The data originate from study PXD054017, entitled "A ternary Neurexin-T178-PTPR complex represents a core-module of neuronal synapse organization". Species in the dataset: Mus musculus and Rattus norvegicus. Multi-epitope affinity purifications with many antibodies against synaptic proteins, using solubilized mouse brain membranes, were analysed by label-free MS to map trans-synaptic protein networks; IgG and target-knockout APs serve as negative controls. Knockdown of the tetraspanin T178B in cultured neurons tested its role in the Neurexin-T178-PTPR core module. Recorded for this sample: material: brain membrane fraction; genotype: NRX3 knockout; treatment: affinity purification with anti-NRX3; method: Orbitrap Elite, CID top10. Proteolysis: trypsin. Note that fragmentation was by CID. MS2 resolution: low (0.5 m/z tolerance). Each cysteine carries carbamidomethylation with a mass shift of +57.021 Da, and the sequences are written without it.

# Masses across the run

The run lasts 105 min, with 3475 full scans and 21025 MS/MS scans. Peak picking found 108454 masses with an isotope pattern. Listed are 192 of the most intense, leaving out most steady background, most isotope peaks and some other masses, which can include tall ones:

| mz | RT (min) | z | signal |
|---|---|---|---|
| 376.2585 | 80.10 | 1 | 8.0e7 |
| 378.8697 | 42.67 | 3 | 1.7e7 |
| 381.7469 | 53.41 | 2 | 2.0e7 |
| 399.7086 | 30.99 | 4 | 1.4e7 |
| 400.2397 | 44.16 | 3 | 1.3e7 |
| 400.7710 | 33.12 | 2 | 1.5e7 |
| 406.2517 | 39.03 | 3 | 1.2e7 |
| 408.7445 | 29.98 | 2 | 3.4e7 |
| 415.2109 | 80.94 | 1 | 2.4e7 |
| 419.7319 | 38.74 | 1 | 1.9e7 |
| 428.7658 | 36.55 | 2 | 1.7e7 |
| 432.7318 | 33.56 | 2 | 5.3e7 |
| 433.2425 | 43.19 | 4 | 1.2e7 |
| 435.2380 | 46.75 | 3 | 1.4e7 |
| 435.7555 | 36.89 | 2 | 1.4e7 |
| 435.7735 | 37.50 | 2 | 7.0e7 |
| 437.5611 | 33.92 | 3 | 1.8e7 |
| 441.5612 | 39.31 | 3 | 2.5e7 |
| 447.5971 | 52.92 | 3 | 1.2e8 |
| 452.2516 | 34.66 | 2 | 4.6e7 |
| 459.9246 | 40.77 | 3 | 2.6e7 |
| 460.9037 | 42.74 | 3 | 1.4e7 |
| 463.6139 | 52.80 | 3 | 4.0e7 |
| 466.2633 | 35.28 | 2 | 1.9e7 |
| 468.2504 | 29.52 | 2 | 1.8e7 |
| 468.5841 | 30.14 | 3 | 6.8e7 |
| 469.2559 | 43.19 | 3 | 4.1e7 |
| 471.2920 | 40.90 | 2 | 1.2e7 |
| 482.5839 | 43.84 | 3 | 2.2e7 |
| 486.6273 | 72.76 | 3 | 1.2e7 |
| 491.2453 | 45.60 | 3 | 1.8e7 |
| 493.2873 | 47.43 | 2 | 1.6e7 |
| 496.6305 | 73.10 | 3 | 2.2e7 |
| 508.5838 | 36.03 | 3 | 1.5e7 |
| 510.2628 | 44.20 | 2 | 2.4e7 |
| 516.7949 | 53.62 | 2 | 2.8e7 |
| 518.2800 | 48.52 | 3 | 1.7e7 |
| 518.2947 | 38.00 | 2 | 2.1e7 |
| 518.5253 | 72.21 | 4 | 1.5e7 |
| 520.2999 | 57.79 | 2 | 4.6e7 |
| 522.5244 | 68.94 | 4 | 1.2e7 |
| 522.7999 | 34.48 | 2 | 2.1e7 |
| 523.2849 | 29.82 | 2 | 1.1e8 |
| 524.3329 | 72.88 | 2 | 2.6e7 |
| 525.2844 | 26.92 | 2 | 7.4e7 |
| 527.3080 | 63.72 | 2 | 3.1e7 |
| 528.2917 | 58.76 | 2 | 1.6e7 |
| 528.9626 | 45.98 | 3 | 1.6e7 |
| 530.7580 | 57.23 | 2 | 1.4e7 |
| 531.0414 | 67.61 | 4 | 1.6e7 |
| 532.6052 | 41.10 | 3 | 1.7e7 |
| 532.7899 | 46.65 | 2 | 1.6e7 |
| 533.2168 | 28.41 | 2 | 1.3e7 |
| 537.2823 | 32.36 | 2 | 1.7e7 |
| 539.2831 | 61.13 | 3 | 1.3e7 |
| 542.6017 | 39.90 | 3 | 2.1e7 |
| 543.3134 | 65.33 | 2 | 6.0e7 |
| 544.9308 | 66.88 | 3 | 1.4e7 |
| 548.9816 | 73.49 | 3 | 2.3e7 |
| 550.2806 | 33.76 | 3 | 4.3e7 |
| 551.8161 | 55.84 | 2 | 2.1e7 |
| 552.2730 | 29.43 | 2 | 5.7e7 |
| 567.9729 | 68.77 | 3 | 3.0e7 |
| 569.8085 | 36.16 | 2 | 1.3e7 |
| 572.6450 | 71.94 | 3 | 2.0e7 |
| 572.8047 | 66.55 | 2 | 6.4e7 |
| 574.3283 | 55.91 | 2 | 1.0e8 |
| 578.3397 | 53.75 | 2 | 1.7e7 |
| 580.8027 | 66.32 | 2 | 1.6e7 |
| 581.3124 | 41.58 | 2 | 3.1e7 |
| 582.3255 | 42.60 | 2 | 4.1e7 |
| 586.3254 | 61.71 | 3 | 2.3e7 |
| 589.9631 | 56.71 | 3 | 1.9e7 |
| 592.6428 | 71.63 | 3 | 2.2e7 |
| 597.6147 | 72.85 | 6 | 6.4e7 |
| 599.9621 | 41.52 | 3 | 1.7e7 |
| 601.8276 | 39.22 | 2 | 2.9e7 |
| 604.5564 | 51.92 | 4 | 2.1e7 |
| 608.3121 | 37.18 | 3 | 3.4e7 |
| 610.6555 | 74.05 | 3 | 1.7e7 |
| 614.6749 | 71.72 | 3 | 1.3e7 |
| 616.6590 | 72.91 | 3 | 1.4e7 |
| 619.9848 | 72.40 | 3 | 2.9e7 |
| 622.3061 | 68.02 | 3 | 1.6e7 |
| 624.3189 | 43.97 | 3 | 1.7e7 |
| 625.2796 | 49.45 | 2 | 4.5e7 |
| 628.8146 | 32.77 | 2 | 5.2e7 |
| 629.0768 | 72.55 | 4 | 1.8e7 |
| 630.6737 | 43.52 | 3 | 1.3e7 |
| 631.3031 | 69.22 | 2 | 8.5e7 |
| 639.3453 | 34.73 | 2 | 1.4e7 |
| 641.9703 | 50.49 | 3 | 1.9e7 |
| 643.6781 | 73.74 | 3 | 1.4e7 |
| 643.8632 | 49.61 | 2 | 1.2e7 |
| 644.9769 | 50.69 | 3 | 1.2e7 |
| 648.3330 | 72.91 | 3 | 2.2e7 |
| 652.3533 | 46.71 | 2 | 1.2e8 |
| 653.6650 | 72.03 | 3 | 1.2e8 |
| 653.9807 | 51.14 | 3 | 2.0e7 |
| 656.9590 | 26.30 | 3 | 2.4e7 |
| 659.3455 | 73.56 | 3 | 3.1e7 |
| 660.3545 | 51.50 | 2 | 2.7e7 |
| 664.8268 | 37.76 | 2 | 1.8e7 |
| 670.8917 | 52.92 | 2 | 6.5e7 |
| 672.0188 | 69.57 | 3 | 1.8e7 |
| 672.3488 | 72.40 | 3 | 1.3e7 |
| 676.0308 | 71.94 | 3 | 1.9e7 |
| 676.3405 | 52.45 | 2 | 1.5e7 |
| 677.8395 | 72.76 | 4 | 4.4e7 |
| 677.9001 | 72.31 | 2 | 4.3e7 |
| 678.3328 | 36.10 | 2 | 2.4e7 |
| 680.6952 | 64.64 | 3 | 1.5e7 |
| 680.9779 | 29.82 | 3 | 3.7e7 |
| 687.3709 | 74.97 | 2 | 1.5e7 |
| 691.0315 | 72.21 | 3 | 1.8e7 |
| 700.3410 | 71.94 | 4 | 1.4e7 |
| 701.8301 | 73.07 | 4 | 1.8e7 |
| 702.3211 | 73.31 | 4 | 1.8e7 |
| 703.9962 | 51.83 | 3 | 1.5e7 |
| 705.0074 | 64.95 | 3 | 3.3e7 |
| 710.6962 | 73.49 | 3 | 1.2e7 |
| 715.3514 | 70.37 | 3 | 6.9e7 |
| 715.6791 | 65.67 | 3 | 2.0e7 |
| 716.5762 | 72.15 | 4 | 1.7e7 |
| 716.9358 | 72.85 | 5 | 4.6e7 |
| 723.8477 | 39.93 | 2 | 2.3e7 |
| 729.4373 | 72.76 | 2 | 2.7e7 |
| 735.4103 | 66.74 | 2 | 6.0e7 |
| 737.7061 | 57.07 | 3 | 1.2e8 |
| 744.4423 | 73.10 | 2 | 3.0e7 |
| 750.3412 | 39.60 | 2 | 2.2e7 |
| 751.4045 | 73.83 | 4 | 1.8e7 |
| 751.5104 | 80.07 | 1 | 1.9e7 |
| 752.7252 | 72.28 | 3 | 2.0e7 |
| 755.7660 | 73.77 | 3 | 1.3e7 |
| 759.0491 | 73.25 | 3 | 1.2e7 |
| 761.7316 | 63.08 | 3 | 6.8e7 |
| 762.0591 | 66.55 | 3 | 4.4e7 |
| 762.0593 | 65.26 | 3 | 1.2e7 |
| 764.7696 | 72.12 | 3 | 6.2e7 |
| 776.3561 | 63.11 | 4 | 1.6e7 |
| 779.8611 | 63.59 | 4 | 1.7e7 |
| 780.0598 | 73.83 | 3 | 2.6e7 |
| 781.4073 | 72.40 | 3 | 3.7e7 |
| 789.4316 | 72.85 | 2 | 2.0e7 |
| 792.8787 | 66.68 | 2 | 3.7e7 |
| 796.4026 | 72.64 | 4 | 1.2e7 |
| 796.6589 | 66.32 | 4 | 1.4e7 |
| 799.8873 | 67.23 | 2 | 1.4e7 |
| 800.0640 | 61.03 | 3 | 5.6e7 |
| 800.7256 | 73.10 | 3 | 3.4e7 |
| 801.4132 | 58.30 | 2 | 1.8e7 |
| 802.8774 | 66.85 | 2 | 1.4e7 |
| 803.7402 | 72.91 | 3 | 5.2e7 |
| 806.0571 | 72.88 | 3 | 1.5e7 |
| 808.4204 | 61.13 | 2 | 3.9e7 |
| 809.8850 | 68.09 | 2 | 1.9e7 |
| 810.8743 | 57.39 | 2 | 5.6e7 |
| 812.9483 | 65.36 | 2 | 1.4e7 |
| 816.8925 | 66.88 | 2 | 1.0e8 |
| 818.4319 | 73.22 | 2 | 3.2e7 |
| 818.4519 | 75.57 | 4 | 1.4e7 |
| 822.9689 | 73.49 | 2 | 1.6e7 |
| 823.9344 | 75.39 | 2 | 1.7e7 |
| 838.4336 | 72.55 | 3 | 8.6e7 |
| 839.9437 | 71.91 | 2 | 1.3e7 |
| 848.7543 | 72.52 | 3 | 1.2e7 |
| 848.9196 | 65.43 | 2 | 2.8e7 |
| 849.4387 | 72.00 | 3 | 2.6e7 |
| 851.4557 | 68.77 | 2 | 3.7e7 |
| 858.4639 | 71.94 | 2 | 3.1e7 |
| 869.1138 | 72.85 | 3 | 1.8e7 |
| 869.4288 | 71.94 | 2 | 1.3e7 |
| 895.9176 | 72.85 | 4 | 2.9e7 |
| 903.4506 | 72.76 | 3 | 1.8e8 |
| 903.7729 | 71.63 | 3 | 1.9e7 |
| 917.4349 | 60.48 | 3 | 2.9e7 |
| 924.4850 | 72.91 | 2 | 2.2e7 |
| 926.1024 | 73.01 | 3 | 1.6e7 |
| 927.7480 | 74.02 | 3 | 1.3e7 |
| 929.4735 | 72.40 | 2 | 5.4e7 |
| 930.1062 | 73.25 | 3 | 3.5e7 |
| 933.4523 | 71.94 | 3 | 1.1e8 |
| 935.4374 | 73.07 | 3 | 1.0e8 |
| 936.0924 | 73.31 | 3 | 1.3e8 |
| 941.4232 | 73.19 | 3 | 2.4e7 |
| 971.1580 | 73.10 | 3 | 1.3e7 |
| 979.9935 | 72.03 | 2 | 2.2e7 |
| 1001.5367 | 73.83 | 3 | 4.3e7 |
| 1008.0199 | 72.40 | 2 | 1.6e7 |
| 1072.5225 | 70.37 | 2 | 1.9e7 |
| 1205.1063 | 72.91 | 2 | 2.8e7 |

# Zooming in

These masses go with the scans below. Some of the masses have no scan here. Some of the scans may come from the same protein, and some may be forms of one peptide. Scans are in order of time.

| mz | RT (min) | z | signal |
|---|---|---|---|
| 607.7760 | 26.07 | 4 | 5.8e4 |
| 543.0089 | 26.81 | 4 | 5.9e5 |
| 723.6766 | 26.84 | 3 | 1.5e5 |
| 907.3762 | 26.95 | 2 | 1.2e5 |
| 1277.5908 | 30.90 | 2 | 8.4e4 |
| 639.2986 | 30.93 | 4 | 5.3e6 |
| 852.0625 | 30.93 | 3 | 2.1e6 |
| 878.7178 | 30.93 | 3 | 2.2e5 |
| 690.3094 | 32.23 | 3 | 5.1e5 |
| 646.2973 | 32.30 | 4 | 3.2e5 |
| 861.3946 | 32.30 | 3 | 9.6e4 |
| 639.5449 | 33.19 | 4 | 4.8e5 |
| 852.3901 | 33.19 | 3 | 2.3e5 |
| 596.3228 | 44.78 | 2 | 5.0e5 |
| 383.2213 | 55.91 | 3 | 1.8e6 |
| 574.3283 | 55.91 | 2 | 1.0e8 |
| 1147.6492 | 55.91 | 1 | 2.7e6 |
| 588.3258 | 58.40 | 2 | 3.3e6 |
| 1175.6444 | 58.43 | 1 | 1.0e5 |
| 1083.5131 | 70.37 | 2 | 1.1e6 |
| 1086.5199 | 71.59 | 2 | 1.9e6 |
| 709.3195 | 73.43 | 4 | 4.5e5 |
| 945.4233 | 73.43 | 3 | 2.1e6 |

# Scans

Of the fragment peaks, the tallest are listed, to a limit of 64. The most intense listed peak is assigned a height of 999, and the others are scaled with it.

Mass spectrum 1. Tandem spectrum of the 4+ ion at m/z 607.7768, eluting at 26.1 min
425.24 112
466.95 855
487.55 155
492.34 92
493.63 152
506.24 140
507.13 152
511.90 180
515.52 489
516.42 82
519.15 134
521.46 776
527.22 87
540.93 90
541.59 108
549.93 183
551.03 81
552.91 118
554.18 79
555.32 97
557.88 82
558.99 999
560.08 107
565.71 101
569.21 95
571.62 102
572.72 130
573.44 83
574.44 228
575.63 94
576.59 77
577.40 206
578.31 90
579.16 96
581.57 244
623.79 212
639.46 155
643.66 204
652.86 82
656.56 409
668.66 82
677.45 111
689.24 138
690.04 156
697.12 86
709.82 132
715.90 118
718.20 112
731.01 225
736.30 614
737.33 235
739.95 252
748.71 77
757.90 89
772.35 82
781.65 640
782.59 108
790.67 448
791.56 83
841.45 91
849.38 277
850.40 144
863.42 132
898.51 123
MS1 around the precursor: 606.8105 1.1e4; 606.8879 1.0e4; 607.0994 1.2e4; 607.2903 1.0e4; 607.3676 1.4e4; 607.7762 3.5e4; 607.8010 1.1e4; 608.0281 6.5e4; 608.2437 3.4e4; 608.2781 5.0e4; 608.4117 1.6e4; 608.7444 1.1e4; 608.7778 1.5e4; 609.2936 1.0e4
Leading candidate: KN(+0.98)DGVKESSESTNTTIEDEDTK
Probability correct: 0.70
Other contenders: KNDGVKESSESTN(+0.98)TTIEDEDTK (0.05)
From: Calcium/calmodulin-dependent protein kinase type II subunit alpha (Camk2a, P11798, Mus musculus), if the peptide is right
Peak identities for the leading candidate: 492.34 (y4) | 515.52 (b5) | 516.42 (b5+i) | 677.45 (y12^2) | 736.30 (y6) | 737.33 (y6+i) | 739.95 (b14^2) | 772.35 (b7) | 781.65 (b15-18^2) | 790.67 (b15^2) | 849.38 (y7) | 850.40 (y7+i)

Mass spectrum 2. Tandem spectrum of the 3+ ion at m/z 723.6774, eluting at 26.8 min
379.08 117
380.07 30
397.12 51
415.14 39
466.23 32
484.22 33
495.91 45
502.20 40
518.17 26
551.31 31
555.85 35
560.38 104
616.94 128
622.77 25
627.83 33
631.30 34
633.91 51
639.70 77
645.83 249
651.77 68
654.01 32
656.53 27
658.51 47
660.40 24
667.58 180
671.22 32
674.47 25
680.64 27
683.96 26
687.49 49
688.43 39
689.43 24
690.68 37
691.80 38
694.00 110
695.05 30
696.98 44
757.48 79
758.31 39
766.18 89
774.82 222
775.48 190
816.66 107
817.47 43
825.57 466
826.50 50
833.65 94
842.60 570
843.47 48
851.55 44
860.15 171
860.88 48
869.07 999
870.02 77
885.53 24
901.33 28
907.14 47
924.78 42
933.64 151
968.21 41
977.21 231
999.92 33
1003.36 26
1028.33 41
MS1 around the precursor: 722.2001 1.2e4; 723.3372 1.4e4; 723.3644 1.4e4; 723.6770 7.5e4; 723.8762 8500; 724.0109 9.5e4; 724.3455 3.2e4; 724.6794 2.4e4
Leading candidate: ESSESTNTTIEDEDTKVRK
Probability correct: 0.99
From: Calcium/calmodulin-dependent protein kinase type II subunit alpha (Camk2a, P11798, Mus musculus)
Peak identities: 502.20 (b5-18) | 560.38 (y9^2) | 616.94 (y10^2) | 631.30 (y5) | 667.58 (y11^2) | 766.18 (y13-18^2) | 774.82 (y13^2) | 816.66 (y14-18^2) | 825.57 (y14^2) | 860.15 (y15-18^2) | 869.07 (y15^2) | 933.64 (y16^2) | 977.21 (y17^2)

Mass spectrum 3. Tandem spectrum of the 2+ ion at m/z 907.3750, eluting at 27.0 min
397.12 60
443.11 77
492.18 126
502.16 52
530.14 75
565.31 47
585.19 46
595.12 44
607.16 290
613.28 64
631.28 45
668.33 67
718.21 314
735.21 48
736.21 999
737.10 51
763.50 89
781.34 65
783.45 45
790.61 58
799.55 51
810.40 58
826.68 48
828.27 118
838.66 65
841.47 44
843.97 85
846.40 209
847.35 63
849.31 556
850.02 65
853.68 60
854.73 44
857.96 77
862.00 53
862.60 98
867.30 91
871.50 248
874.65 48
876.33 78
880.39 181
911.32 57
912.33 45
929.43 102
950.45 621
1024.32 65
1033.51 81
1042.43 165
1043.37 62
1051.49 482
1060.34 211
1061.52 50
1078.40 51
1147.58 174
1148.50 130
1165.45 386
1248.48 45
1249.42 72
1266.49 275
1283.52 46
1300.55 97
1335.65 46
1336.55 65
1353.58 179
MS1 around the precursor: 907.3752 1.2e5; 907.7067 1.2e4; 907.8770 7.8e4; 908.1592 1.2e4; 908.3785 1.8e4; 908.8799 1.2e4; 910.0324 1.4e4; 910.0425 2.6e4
Leading candidate: ESS(+27.99)ESTNTTIEDEDTK
Probability correct: 0.60
Other contenders: ES(+27.99)SESTNTTIEDEDTK (0.20); (+27.99)-ESSESTNTTIEDEDTK (0.05)
From: Calcium/calmodulin-dependent protein kinase type II subunit alpha (Camk2a, P11798, Mus musculus)
Peak identities for the leading candidate: 443.11 (b4-18) | 492.18 (y4) | 530.14 (b5-18) | 607.16 (y5) | 631.28 (b6-18) | 718.21 (y6-18) | 735.21 (a7) | 736.21 (y6) | 737.10 (y6+i) | 846.40 (b8-18) | 849.31 (y7) | 950.45 (y8) | 1033.51 (y9-18) | 1051.49 (y9) | 1060.34 (b10-18) | 1078.40 (b10) | 1165.45 (y10) | 1248.48 (y11-18) | 1249.42 (y11-17) | 1266.49 (y11) | 1336.55 (y12-17) | 1353.58 (y12)

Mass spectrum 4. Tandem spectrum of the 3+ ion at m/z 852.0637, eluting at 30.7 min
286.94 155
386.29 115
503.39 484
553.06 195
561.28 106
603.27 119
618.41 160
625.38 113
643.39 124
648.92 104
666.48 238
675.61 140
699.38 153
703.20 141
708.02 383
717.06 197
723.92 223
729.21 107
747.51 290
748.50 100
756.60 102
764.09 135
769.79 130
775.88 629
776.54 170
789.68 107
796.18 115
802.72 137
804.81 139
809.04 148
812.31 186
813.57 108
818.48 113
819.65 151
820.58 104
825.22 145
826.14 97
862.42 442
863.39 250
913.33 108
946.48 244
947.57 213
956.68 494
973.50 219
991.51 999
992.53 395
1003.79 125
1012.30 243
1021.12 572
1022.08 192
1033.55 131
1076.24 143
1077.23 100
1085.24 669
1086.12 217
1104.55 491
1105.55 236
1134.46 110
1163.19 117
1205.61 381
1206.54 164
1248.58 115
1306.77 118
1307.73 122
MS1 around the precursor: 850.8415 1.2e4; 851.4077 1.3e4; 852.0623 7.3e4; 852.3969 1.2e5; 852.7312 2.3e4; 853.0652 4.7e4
Leading candidate: NDGVKESSESTNTTIEDEDTKVR
Probability correct: 0.99
From: Calcium/calmodulin-dependent protein kinase type II subunit alpha (Camk2a, P11798, Mus musculus)
Peak identities: 386.29 (b4) | 503.39 (y4) | 553.06 (y9^2) | 618.41 (y5) | 643.39 (b6) | 666.48 (b13-18^2) | 675.61 (b13^2) | 747.51 (y6) | 748.50 (y6+i) | 775.88 (y21^3) | 804.81 (y14^2) | 862.42 (y7) | 863.39 (y7+i) | 946.48 (b9) | 956.68 (y17^2) | 973.50 (y8-18) | 991.51 (y8) | 992.53 (y8+i) | 1021.12 (y18^2) | 1033.55 (b10) | 1085.24 (y19^2) | 1104.55 (y9) | 1105.55 (y9+i) | 1134.46 (b11 or y20^2) | 1163.19 (y21^2) | 1205.61 (y10) | 1206.54 (y10+i) | 1248.58 (b12) | 1306.77 (y11) | 1307.73 (y11+i)

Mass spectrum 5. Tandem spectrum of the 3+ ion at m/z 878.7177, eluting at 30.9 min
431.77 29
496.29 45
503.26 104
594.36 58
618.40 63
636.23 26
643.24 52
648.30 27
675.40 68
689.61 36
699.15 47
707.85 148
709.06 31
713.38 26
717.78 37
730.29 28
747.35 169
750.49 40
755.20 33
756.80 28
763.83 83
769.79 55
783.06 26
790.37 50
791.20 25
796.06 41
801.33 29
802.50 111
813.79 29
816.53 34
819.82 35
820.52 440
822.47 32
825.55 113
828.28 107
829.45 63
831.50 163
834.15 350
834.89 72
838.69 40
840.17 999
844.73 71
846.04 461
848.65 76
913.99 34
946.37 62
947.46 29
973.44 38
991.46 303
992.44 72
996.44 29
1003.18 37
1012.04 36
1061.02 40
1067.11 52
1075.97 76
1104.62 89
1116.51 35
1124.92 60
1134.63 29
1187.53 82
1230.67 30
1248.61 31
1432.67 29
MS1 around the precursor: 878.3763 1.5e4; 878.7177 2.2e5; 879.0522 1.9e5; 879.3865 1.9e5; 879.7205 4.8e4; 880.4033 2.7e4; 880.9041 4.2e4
Against scan 4, the neutral mass is about 79.96 Da heavier. Shared peaks include that scan's b9, b12, b13^2, y4, y5, y6, y8 and y9. Moved by the same mass, divided by the ion's charge: scan 4's y17^2 to 996.44, y18^2 to 1061.02, y21^3 to 802.50.
Leading candidate: NDGVKESSESTNTT(+79.97)IEDEDTKVR
Probability correct: 0.55
Other contenders: NDGVKESSESTNT(+79.97)TIEDEDTKVR (0.30); NDGVKESSEST(+79.97)NTTIEDEDTKVR (0.10)
From: Calcium/calmodulin-dependent protein kinase type II subunit alpha (Camk2a, P11798, Mus musculus)
Peak identities for the leading candidate: 503.26 (y4) | 594.36 (y10-98^2) | 618.40 (y5) | 643.24 (b6) | 675.40 (b13^2) | 707.85 (y18^3) | 713.38 (b7-17) | 730.29 (b7) | 747.35 (y6) | 796.06 (y14-98^2) | 801.33 (y13^2) | 802.50 (y21^3) | 822.47 (b15^2) | 846.04 (prec-98^3) | 946.37 (b9) | 973.44 (y8-18) | 991.46 (y8) | 992.44 (y8+i) | 996.44 (y17^2) | 1012.04 (y18-98^2) | 1061.02 (y18^2) | 1075.97 (y19-98^2) | 1104.62 (y9) | 1187.53 (y10-98) | 1248.61 (b12) | 1432.67 (b14-98)

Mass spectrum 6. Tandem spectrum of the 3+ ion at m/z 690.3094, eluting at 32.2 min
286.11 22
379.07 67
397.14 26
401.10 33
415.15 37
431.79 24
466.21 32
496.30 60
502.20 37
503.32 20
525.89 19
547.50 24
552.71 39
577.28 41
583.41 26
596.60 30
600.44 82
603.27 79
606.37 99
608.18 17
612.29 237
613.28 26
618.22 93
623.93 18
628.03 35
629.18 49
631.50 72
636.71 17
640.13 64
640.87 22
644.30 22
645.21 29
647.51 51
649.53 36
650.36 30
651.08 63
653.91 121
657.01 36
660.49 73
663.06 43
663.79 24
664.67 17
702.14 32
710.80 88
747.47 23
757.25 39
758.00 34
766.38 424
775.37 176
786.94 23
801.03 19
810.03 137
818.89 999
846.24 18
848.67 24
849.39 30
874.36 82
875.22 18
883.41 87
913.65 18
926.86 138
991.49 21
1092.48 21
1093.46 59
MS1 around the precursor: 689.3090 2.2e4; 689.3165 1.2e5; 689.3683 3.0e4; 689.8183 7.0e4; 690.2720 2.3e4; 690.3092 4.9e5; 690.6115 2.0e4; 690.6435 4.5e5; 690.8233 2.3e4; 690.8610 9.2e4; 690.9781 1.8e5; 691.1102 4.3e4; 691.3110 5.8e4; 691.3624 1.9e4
Compared with scan 2, the neutral mass is about 100.10 Da lighter. Shifted by that mass, divided by the ion's charge: scan 2's y14^2 to 775.37 (y13^2 here), y15^2 to 818.89 (y14^2 here), y16^2 to 883.41 (y15^2 here), y17^2 to 926.86 (y16^2 here).
Leading candidate: ESSEST(+27.99)NTTIEDEDTKVR
Probability correct: 0.85
From: Calcium/calmodulin-dependent protein kinase type II subunit alpha (Camk2a, P11798, Mus musculus)
Peak identities: 286.11 (b3-18) | 415.15 (b4-18) | 502.20 (b5-18) | 600.44 (y5-18) | 603.27 (y10^2) | 618.22 (y5) | 653.91 (y11^2) | 710.80 (y12^2) | 747.47 (y6) | 766.38 (y13-18^2) | 775.37 (y13^2) | 810.03 (y14-18^2) | 818.89 (y14^2) | 874.36 (y15-18^2) | 883.41 (y15^2) | 926.86 (y16^2) | 991.49 (y8)

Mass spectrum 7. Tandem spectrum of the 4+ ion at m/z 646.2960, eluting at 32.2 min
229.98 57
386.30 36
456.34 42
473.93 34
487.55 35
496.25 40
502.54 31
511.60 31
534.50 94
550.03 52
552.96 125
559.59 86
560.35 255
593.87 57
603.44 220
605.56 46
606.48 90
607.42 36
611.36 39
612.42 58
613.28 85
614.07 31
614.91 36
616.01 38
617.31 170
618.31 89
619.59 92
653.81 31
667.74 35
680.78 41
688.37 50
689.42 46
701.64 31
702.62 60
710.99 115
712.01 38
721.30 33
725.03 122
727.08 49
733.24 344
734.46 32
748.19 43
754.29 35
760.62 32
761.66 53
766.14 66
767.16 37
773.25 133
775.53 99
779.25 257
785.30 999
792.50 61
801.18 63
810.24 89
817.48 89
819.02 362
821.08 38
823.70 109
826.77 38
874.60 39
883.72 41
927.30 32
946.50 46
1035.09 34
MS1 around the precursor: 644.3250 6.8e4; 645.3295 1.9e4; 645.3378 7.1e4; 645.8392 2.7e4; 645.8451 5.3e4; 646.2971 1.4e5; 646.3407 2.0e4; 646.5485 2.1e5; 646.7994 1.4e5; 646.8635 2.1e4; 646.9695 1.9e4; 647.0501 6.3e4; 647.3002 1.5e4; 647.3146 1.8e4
Leading candidate: NDGVKESSES(+27.99)TNTTIEDEDTKVR
Probability correct: 0.25
Other contenders: NDGVKESSEST(+27.99)NTTIEDEDTKVR (0.25); NDGVKESSESTNT(+27.99)TIEDEDTKVR (0.20); NDGVKESSESTNTT(+27.99)IEDEDTKVR (0.15)
From: Calcium/calmodulin-dependent protein kinase type II subunit alpha (Camk2a, P11798, Mus musculus)
Peak identities for the leading candidate: 229.98 (b2) | 386.30 (b4) | 552.96 (y9^2) | 603.44 (y10^2) | 653.81 (y11^2) | 710.99 (y12^2) | 733.24 (y19^3) | 785.30 (y21^3) | 817.48 (b8) | 819.02 (y14^2) | 823.70 (y22^3) | 946.50 (b9) | 1035.09 (y18^2)

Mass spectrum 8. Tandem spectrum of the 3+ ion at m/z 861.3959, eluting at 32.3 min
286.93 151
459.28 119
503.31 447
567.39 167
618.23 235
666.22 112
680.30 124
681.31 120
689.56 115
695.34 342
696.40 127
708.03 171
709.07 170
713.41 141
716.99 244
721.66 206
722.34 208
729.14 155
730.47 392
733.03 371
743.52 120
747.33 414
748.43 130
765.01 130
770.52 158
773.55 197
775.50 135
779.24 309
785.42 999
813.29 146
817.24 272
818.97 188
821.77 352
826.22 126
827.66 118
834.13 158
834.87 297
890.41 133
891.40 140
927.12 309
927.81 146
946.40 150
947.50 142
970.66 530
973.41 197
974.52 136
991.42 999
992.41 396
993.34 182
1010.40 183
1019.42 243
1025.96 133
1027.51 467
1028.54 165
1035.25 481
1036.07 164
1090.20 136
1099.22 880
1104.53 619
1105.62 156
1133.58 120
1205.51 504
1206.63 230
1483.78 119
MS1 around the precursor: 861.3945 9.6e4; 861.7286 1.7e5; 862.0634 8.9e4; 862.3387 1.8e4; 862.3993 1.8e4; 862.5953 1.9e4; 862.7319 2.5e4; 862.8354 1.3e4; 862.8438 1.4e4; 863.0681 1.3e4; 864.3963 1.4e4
Leading candidate: NDGVKESSESTNT(+27.99)TIEDEDTKVR
Probability correct: 0.35
Other contenders: NDGVKESSEST(+27.99)NTTIEDEDTKVR (0.35); NDGVKESSES(+27.99)TNTTIEDEDTKVR (0.15)
From: Calcium/calmodulin-dependent protein kinase type II subunit alpha (Camk2a, P11798, Mus musculus)
Peak identities for the leading candidate: 286.93 (b3) | 503.31 (y4) | 618.23 (y5) | 680.30 (b13-18^2) | 733.03 (y19^3) | 747.33 (y6) | 748.43 (y6+i) | 770.52 (b21^3) | 775.50 (y13^2) | 785.42 (y21^3) | 817.24 (b8) | 818.97 (y14^2) | 927.12 (y16^2) | 946.40 (b9) | 970.66 (y17^2) | 973.41 (y8-18) | 974.52 (y8-18+i) | 991.42 (y8) | 992.41 (y8+i) | 1025.96 (y18-18^2) | 1035.25 (y18^2) | 1099.22 (y19^2) | 1104.53 (y9) | 1105.62 (y9+i) | 1205.51 (y10) | 1206.63 (y10+i)

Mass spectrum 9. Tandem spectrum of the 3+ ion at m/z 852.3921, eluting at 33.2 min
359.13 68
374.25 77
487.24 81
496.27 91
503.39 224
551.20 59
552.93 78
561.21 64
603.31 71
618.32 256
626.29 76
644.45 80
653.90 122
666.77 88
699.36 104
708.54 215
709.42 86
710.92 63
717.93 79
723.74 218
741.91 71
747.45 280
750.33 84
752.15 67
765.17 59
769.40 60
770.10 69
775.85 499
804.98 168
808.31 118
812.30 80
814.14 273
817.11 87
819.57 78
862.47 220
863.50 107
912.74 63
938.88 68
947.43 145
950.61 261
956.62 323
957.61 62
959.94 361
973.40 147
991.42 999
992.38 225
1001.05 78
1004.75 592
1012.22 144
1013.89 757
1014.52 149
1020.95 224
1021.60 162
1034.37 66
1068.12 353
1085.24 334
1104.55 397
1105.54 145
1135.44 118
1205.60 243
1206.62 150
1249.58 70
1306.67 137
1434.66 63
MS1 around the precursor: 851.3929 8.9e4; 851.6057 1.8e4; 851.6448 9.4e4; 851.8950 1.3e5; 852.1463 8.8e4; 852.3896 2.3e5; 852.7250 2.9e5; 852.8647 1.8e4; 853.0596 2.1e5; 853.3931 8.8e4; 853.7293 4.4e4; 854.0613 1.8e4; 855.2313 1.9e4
Compared with scan 4, the neutral mass is about 0.99 Da heavier. Shared peaks include scan 4's y9^2, y10, y11, y14^2, y17^2, y18^2, y19^2 and y21^3.
Leading candidate: N(+0.98)DGVKESSESTNTTIEDEDTKVR
Probability correct: 0.95
From: Calcium/calmodulin-dependent protein kinase type II subunit alpha (Camk2a, P11798, Mus musculus)
Peak identities: 359.13 (a4) | 374.25 (y6^2) | 487.24 (a5) | 496.27 (y8^2) | 503.39 (y4) | 552.93 (y9^2) | 618.32 (y5) | 626.29 (b6-18) | 653.90 (y11^2) | 666.77 (b13-18^2) | 710.92 (y12^2) | 723.74 (y19^3) | 747.45 (y6) | 775.85 (y21^3) | 804.98 (y14^2) | 814.14 (y22^3) | 862.47 (y7) | 863.50 (y7+i) | 947.43 (b9) | 956.62 (y17^2) | 973.40 (y8-18) | 991.42 (y8) | 992.38 (y8+i) | 1020.95 (y18^2) | 1034.37 (b10) | 1085.24 (y19^2) | 1104.55 (y9) | 1105.54 (y9+i) | 1135.44 (b11) | 1205.60 (y10) | 1206.62 (y10+i) | 1249.58 (b12) | 1306.67 (y11) | 1434.66 (b14-17)

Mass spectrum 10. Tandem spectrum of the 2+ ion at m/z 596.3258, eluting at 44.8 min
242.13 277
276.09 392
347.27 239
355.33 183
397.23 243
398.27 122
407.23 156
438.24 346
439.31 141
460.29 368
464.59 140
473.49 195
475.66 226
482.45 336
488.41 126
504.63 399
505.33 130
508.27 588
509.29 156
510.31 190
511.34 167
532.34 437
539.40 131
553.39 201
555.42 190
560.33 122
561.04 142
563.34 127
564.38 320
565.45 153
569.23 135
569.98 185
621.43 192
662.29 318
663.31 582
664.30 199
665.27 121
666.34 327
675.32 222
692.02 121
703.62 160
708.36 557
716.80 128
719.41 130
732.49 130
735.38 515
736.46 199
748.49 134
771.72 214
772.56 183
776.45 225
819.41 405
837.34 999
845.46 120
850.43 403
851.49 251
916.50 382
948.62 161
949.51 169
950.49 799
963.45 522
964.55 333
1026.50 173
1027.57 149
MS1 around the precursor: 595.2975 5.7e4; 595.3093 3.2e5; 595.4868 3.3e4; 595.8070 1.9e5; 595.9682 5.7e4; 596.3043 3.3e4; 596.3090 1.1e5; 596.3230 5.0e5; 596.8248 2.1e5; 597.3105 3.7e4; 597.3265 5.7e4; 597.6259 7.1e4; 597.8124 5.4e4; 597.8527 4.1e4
Leading candidate: GAILTT(+27.99)M(+15.99)LATR
Probability correct: 0.75
Other contenders: GAILT(+27.99)TM(+15.99)LATR (0.15)
From: Calcium/calmodulin-dependent protein kinase type II subunit alpha (Camk2a, P11798, Mus musculus) (or a close relative)
Peak identities for the leading candidate: 242.13 (b3) | 276.09 (y2) | 347.27 (y3) | 355.33 (b4) | 438.24 (b5-18) | 439.31 (b5-18+i) | 460.29 (y4) | 532.34 (y9^2) | 732.49 (b7) | 837.34 (y7) | 845.46 (b8) | 916.50 (b9) | 950.49 (y8)

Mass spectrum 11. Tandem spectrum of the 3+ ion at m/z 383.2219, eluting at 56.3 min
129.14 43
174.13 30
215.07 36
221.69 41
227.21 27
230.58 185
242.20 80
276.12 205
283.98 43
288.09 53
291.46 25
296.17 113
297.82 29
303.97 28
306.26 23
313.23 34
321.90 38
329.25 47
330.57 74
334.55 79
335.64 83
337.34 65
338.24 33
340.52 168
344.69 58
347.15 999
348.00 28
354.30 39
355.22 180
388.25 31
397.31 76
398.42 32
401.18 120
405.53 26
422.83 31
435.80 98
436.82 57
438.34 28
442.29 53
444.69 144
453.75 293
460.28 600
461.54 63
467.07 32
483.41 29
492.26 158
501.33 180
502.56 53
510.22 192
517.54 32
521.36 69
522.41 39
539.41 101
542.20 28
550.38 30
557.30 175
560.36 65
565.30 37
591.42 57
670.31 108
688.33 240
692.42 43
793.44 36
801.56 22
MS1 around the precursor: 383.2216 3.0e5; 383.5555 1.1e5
Leading candidate: GAILTTMLATR
Probability correct: 0.99
From: Calcium/calmodulin-dependent protein kinase type II subunit alpha (Camk2a, P11798, Mus musculus) (or a close relative)
Peak identities: 129.14 (b2) | 230.58 (y4^2) | 242.20 (b3) | 276.12 (y2) | 296.17 (y5^2) | 335.64 (b7-18^2) | 344.69 (b7^2) | 347.15 (y3) | 355.22 (b4) | 397.31 (y7^2) | 401.18 (b8^2) | 442.29 (y4-18) | 444.69 (y8-18^2) | 453.75 (y8^2) | 460.28 (y4) | 501.33 (y9-18^2) | 510.22 (y9^2) | 557.30 (b6) | 670.31 (b7-18) | 688.33 (b7) | 692.42 (y6) | 793.44 (y7) | 801.56 (b8)

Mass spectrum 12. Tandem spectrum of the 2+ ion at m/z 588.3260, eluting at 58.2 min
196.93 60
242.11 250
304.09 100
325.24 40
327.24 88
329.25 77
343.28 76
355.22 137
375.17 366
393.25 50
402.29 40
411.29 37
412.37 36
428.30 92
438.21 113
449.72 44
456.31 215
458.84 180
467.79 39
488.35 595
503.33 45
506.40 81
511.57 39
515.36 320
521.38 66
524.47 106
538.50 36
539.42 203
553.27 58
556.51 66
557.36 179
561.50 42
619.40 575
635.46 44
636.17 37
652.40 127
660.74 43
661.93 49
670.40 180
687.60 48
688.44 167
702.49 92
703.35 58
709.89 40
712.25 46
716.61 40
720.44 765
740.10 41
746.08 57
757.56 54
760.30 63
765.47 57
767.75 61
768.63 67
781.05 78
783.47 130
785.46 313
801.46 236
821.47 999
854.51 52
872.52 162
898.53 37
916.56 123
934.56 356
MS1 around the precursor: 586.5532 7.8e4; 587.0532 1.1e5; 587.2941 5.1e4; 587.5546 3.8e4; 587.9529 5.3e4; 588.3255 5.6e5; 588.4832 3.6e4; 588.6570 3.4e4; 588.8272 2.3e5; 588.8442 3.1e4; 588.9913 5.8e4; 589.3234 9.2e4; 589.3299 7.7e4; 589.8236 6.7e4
Relative to scan 11, this peptide measures about 27.99 Da heavier. Recurring here: scan 11's b3, b4, b6, b7 and b8. Shifted by that mass: scan 11's y2 to 304.09, y3 to 375.17, y4 to 488.35, y6 to 720.44, y7 to 821.47.
Leading candidate: GAILTTMLAT(+27.99)R
Probability correct: 0.90
From: Calcium/calmodulin-dependent protein kinase type II subunit alpha (Camk2a, P11798, Mus musculus) (or a close relative)
Peak identities: 242.11 (b3) | 304.09 (y2) | 327.24 (a4) | 355.22 (b4) | 375.17 (y3) | 411.29 (y7^2) | 428.30 (a5) | 438.21 (b5-18) | 456.31 (b5) | 458.84 (y8-18^2) | 467.79 (y8^2) | 488.35 (y4) | 515.36 (y9-18^2) | 524.47 (y9^2) | 539.42 (b6-18) | 557.36 (b6) | 619.40 (y5) | 670.40 (b7-18) | 688.44 (b7) | 702.49 (y6-18) | 720.44 (y6) | 783.47 (b8-18) | 801.46 (b8) | 821.47 (y7) | 854.51 (b9-18) | 872.52 (b9) | 916.56 (y8-18) | 934.56 (y8)

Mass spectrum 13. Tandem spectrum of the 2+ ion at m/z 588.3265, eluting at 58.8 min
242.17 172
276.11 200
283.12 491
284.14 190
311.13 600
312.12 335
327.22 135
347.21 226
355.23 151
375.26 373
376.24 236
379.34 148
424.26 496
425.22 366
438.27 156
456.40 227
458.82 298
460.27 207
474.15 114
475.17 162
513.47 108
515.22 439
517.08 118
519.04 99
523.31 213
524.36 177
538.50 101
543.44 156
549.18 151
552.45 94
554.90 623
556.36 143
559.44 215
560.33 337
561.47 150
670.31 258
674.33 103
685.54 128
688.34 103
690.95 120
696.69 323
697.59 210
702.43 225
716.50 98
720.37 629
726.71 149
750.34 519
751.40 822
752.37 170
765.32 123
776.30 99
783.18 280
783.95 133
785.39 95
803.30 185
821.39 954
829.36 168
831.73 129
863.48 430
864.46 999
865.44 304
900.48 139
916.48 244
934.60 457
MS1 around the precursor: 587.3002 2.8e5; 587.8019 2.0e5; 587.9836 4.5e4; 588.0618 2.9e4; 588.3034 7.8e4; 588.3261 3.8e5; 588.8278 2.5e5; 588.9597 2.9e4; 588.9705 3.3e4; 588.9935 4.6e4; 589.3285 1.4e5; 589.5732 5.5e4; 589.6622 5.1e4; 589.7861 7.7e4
The same precursor as scan 12. A modification may sit on another residue here, which would move the fragments between the two sites. The peaks in common include scan 12's b3, b4, b5, y6, y7 and y8.
Leading candidate: GAILTT(+27.99)MLATR
Probability correct: 0.85
From: Calcium/calmodulin-dependent protein kinase type II subunit alpha (Camk2a, P11798, Mus musculus) (or a close relative)
Peak identities: 242.17 (b3) | 276.11 (y2) | 327.22 (a4) | 347.21 (y3) | 355.23 (b4) | 438.27 (b5-18) | 456.40 (b5) | 460.27 (y4) | 716.50 (b7) | 720.37 (y6) | 821.39 (y7) | 829.36 (b8) | 900.48 (b9) | 916.48 (y8-18) | 934.60 (y8)

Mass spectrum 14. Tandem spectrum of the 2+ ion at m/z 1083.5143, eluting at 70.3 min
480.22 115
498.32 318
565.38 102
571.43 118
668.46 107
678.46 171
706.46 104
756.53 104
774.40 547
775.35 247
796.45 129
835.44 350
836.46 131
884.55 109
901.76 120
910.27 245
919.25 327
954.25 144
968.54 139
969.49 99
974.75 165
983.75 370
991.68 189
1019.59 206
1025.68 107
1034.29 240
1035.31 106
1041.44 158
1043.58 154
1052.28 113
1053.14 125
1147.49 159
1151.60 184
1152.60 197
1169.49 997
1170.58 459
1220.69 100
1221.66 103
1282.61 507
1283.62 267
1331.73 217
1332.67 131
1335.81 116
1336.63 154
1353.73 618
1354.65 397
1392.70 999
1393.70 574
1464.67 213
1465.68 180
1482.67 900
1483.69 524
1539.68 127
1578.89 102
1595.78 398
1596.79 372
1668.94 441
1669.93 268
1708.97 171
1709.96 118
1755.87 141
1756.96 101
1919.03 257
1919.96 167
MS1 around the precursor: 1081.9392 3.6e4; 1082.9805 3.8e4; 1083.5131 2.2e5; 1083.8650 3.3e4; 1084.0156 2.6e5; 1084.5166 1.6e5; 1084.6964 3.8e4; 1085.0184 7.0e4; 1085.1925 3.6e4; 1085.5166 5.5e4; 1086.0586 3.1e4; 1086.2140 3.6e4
Leading candidate: unidentified

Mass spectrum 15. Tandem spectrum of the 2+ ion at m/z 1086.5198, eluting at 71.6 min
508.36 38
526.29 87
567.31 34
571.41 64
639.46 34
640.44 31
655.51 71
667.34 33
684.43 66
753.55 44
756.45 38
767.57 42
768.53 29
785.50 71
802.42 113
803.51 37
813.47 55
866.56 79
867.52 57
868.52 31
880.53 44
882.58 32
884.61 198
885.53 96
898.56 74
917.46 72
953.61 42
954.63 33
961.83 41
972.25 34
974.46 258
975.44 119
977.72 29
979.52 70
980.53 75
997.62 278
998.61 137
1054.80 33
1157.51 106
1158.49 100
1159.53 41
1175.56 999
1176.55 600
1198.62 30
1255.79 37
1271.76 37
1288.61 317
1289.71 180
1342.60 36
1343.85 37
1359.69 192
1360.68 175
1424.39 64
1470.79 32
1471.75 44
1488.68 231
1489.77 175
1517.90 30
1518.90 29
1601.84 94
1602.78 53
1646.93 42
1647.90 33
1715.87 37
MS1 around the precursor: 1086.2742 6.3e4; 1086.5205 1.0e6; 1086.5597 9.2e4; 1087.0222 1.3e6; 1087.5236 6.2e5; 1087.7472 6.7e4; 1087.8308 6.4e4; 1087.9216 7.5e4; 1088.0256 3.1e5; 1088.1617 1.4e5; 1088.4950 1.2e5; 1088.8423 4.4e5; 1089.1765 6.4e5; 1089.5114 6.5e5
Leading candidate: VTEQLIEAISNGDFES(+27.99)YTK
Probability correct: 0.55
Other contenders: VTEQLIEAISNGDFESYT(+27.99)K (0.35)
From: Calcium/calmodulin-dependent protein kinase type II subunit alpha (Camk2a, P11798, Mus musculus)
Peak identities for the leading candidate: 508.36 (y4-18) | 526.29 (y4) | 571.41 (b5) | 655.51 (y5) | 667.34 (b6-17) | 684.43 (b6) | 785.50 (a7) | 802.42 (y6) | 803.51 (y6+i) | 813.47 (b7) | 866.56 (b8-18) | 884.61 (b8) | 885.53 (b8+i) | 917.46 (y7) | 974.46 (y8) | 975.44 (y8+i) | 979.52 (b9-18) | 980.53 (b9-17) | 997.62 (b9) | 998.61 (b9+i) | 1157.51 (y10-18) | 1175.56 (y10) | 1176.55 (y10+i) | 1198.62 (b11) | 1255.79 (b12) | 1288.61 (y11) | 1289.71 (y11+i) | 1342.60 (y12-17) | 1359.69 (y12) | 1360.68 (y12+i) | 1470.79 (y13-18) | 1471.75 (y13-17) | 1488.68 (y13) | 1489.77 (y13+i) | 1517.90 (b14) | 1518.90 (b14+i) | 1601.84 (y14) | 1602.78 (y14+i) | 1646.93 (b15) | 1647.90 (b15+i)

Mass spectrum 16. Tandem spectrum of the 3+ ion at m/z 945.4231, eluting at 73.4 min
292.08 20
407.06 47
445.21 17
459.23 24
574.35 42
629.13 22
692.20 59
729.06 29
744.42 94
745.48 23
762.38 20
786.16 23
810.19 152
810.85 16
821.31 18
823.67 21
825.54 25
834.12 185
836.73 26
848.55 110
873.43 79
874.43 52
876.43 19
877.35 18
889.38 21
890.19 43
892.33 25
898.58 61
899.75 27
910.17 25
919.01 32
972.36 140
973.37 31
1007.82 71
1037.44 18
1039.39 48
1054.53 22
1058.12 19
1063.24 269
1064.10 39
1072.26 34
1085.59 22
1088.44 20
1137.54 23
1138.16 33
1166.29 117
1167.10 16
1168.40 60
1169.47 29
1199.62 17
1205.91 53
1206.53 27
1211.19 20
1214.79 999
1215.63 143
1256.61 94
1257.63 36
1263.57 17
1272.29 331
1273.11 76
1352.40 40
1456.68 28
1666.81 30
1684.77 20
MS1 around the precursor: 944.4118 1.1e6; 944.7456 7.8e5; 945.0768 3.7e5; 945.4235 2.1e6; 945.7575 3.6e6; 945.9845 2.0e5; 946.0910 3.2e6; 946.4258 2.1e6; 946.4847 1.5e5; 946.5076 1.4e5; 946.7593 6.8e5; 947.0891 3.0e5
Leading candidate: MCDPGMT(+27.99)AFEPEALGNLVEGLDFHR
Probability correct: 0.90
From: Calcium/calmodulin-dependent protein kinase type II subunit alpha (Camk2a, P11798, Mus musculus)
Peak identities: 292.08 (b2) | 407.06 (b3) | 459.23 (y3) | 574.35 (y4) | 692.20 (b6) | 744.42 (y6) | 745.48 (y6+i) | 810.19 (y22^3) | 821.31 (b7) | 834.12 (y15^2) | 848.55 (y23^3) | 873.43 (y7) | 874.43 (y7+i) | 892.33 (b8) | 898.58 (y16^2) | 1039.39 (b9) | 1063.24 (y19-18^2) | 1072.26 (y19^2) | 1085.59 (y9) | 1137.54 (y20^2) | 1166.29 (y21^2) | 1168.40 (b10) | 1169.47 (b10+i) | 1199.62 (y10) | 1214.79 (y22^2) | 1256.61 (y11) | 1257.63 (y11+i) | 1272.29 (y23^2) | 1352.40 (y24^2) | 1666.81 (y15)

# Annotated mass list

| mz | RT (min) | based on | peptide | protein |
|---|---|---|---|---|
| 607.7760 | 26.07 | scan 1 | KN(+0.98)DGVKESSESTNTTIEDEDTK (uncertain) | Camk2a, if the peptide is right |
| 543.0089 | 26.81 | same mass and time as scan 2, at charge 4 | ESSESTNTTIEDEDTKVRK | Camk2a |
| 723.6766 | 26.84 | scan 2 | ESSESTNTTIEDEDTKVRK | Camk2a |
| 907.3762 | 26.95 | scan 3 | ESS(+27.99)ESTNTTIEDEDTK (site uncertain) | Camk2a |
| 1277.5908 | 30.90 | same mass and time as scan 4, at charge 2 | NDGVKESSESTNTTIEDEDTKVR | Camk2a |
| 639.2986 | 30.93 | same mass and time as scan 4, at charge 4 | NDGVKESSESTNTTIEDEDTKVR | Camk2a |
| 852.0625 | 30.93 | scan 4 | NDGVKESSESTNTTIEDEDTKVR | Camk2a |
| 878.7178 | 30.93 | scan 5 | NDGVKESSESTNTT(+79.97)IEDEDTKVR (site uncertain) | Camk2a |
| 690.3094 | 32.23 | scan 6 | ESSEST(+27.99)NTTIEDEDTKVR | Camk2a |
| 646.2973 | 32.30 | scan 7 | NDGVKESSES(+27.99)TNTTIEDEDTKVR (site uncertain) | Camk2a |
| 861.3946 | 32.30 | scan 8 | NDGVKESSESTNT(+27.99)TIEDEDTKVR (site uncertain) | Camk2a |
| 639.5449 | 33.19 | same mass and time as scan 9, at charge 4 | N(+0.98)DGVKESSESTNTTIEDEDTKVR | Camk2a |
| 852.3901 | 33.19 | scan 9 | N(+0.98)DGVKESSESTNTTIEDEDTKVR | Camk2a |
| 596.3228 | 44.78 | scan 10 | GAILTT(+27.99)M(+15.99)LATR (site uncertain) | Camk2a (or a close relative) |
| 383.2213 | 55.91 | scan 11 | GAILTTMLATR | Camk2a (or a close relative) |
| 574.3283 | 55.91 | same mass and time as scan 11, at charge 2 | GAILTTMLATR | Camk2a (or a close relative) |
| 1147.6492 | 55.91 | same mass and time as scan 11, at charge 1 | GAILTTMLATR | Camk2a (or a close relative) |
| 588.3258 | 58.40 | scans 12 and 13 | GAILTTMLAT(+27.99)R | Camk2a (or a close relative) |
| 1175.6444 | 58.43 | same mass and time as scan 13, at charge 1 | GAILTT(+27.99)MLATR | Camk2a (or a close relative) |
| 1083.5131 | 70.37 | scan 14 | no label | - |
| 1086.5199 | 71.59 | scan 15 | VTEQLIEAISNGDFES(+27.99)YTK (site uncertain) | Camk2a |
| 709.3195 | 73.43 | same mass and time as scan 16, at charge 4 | MCDPGMT(+27.99)AFEPEALGNLVEGLDFHR | Camk2a |
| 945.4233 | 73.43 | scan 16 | MCDPGMT(+27.99)AFEPEALGNLVEGLDFHR | Camk2a |

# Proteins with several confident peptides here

- Scans 2, 3, 4, 5, 6, 7, 8, 9, 10, 11, 12, 13, 15 and 16: 7 peptides of Calcium/calmodulin-dependent protein kinase type II subunit alpha (Camk2a, P11798, Mus musculus). These scans cover residues 301-311, 324-347 and 353-396 of its 478 residues. 1 of the peptides could also come from a close relative. Scan 1 may belong here too.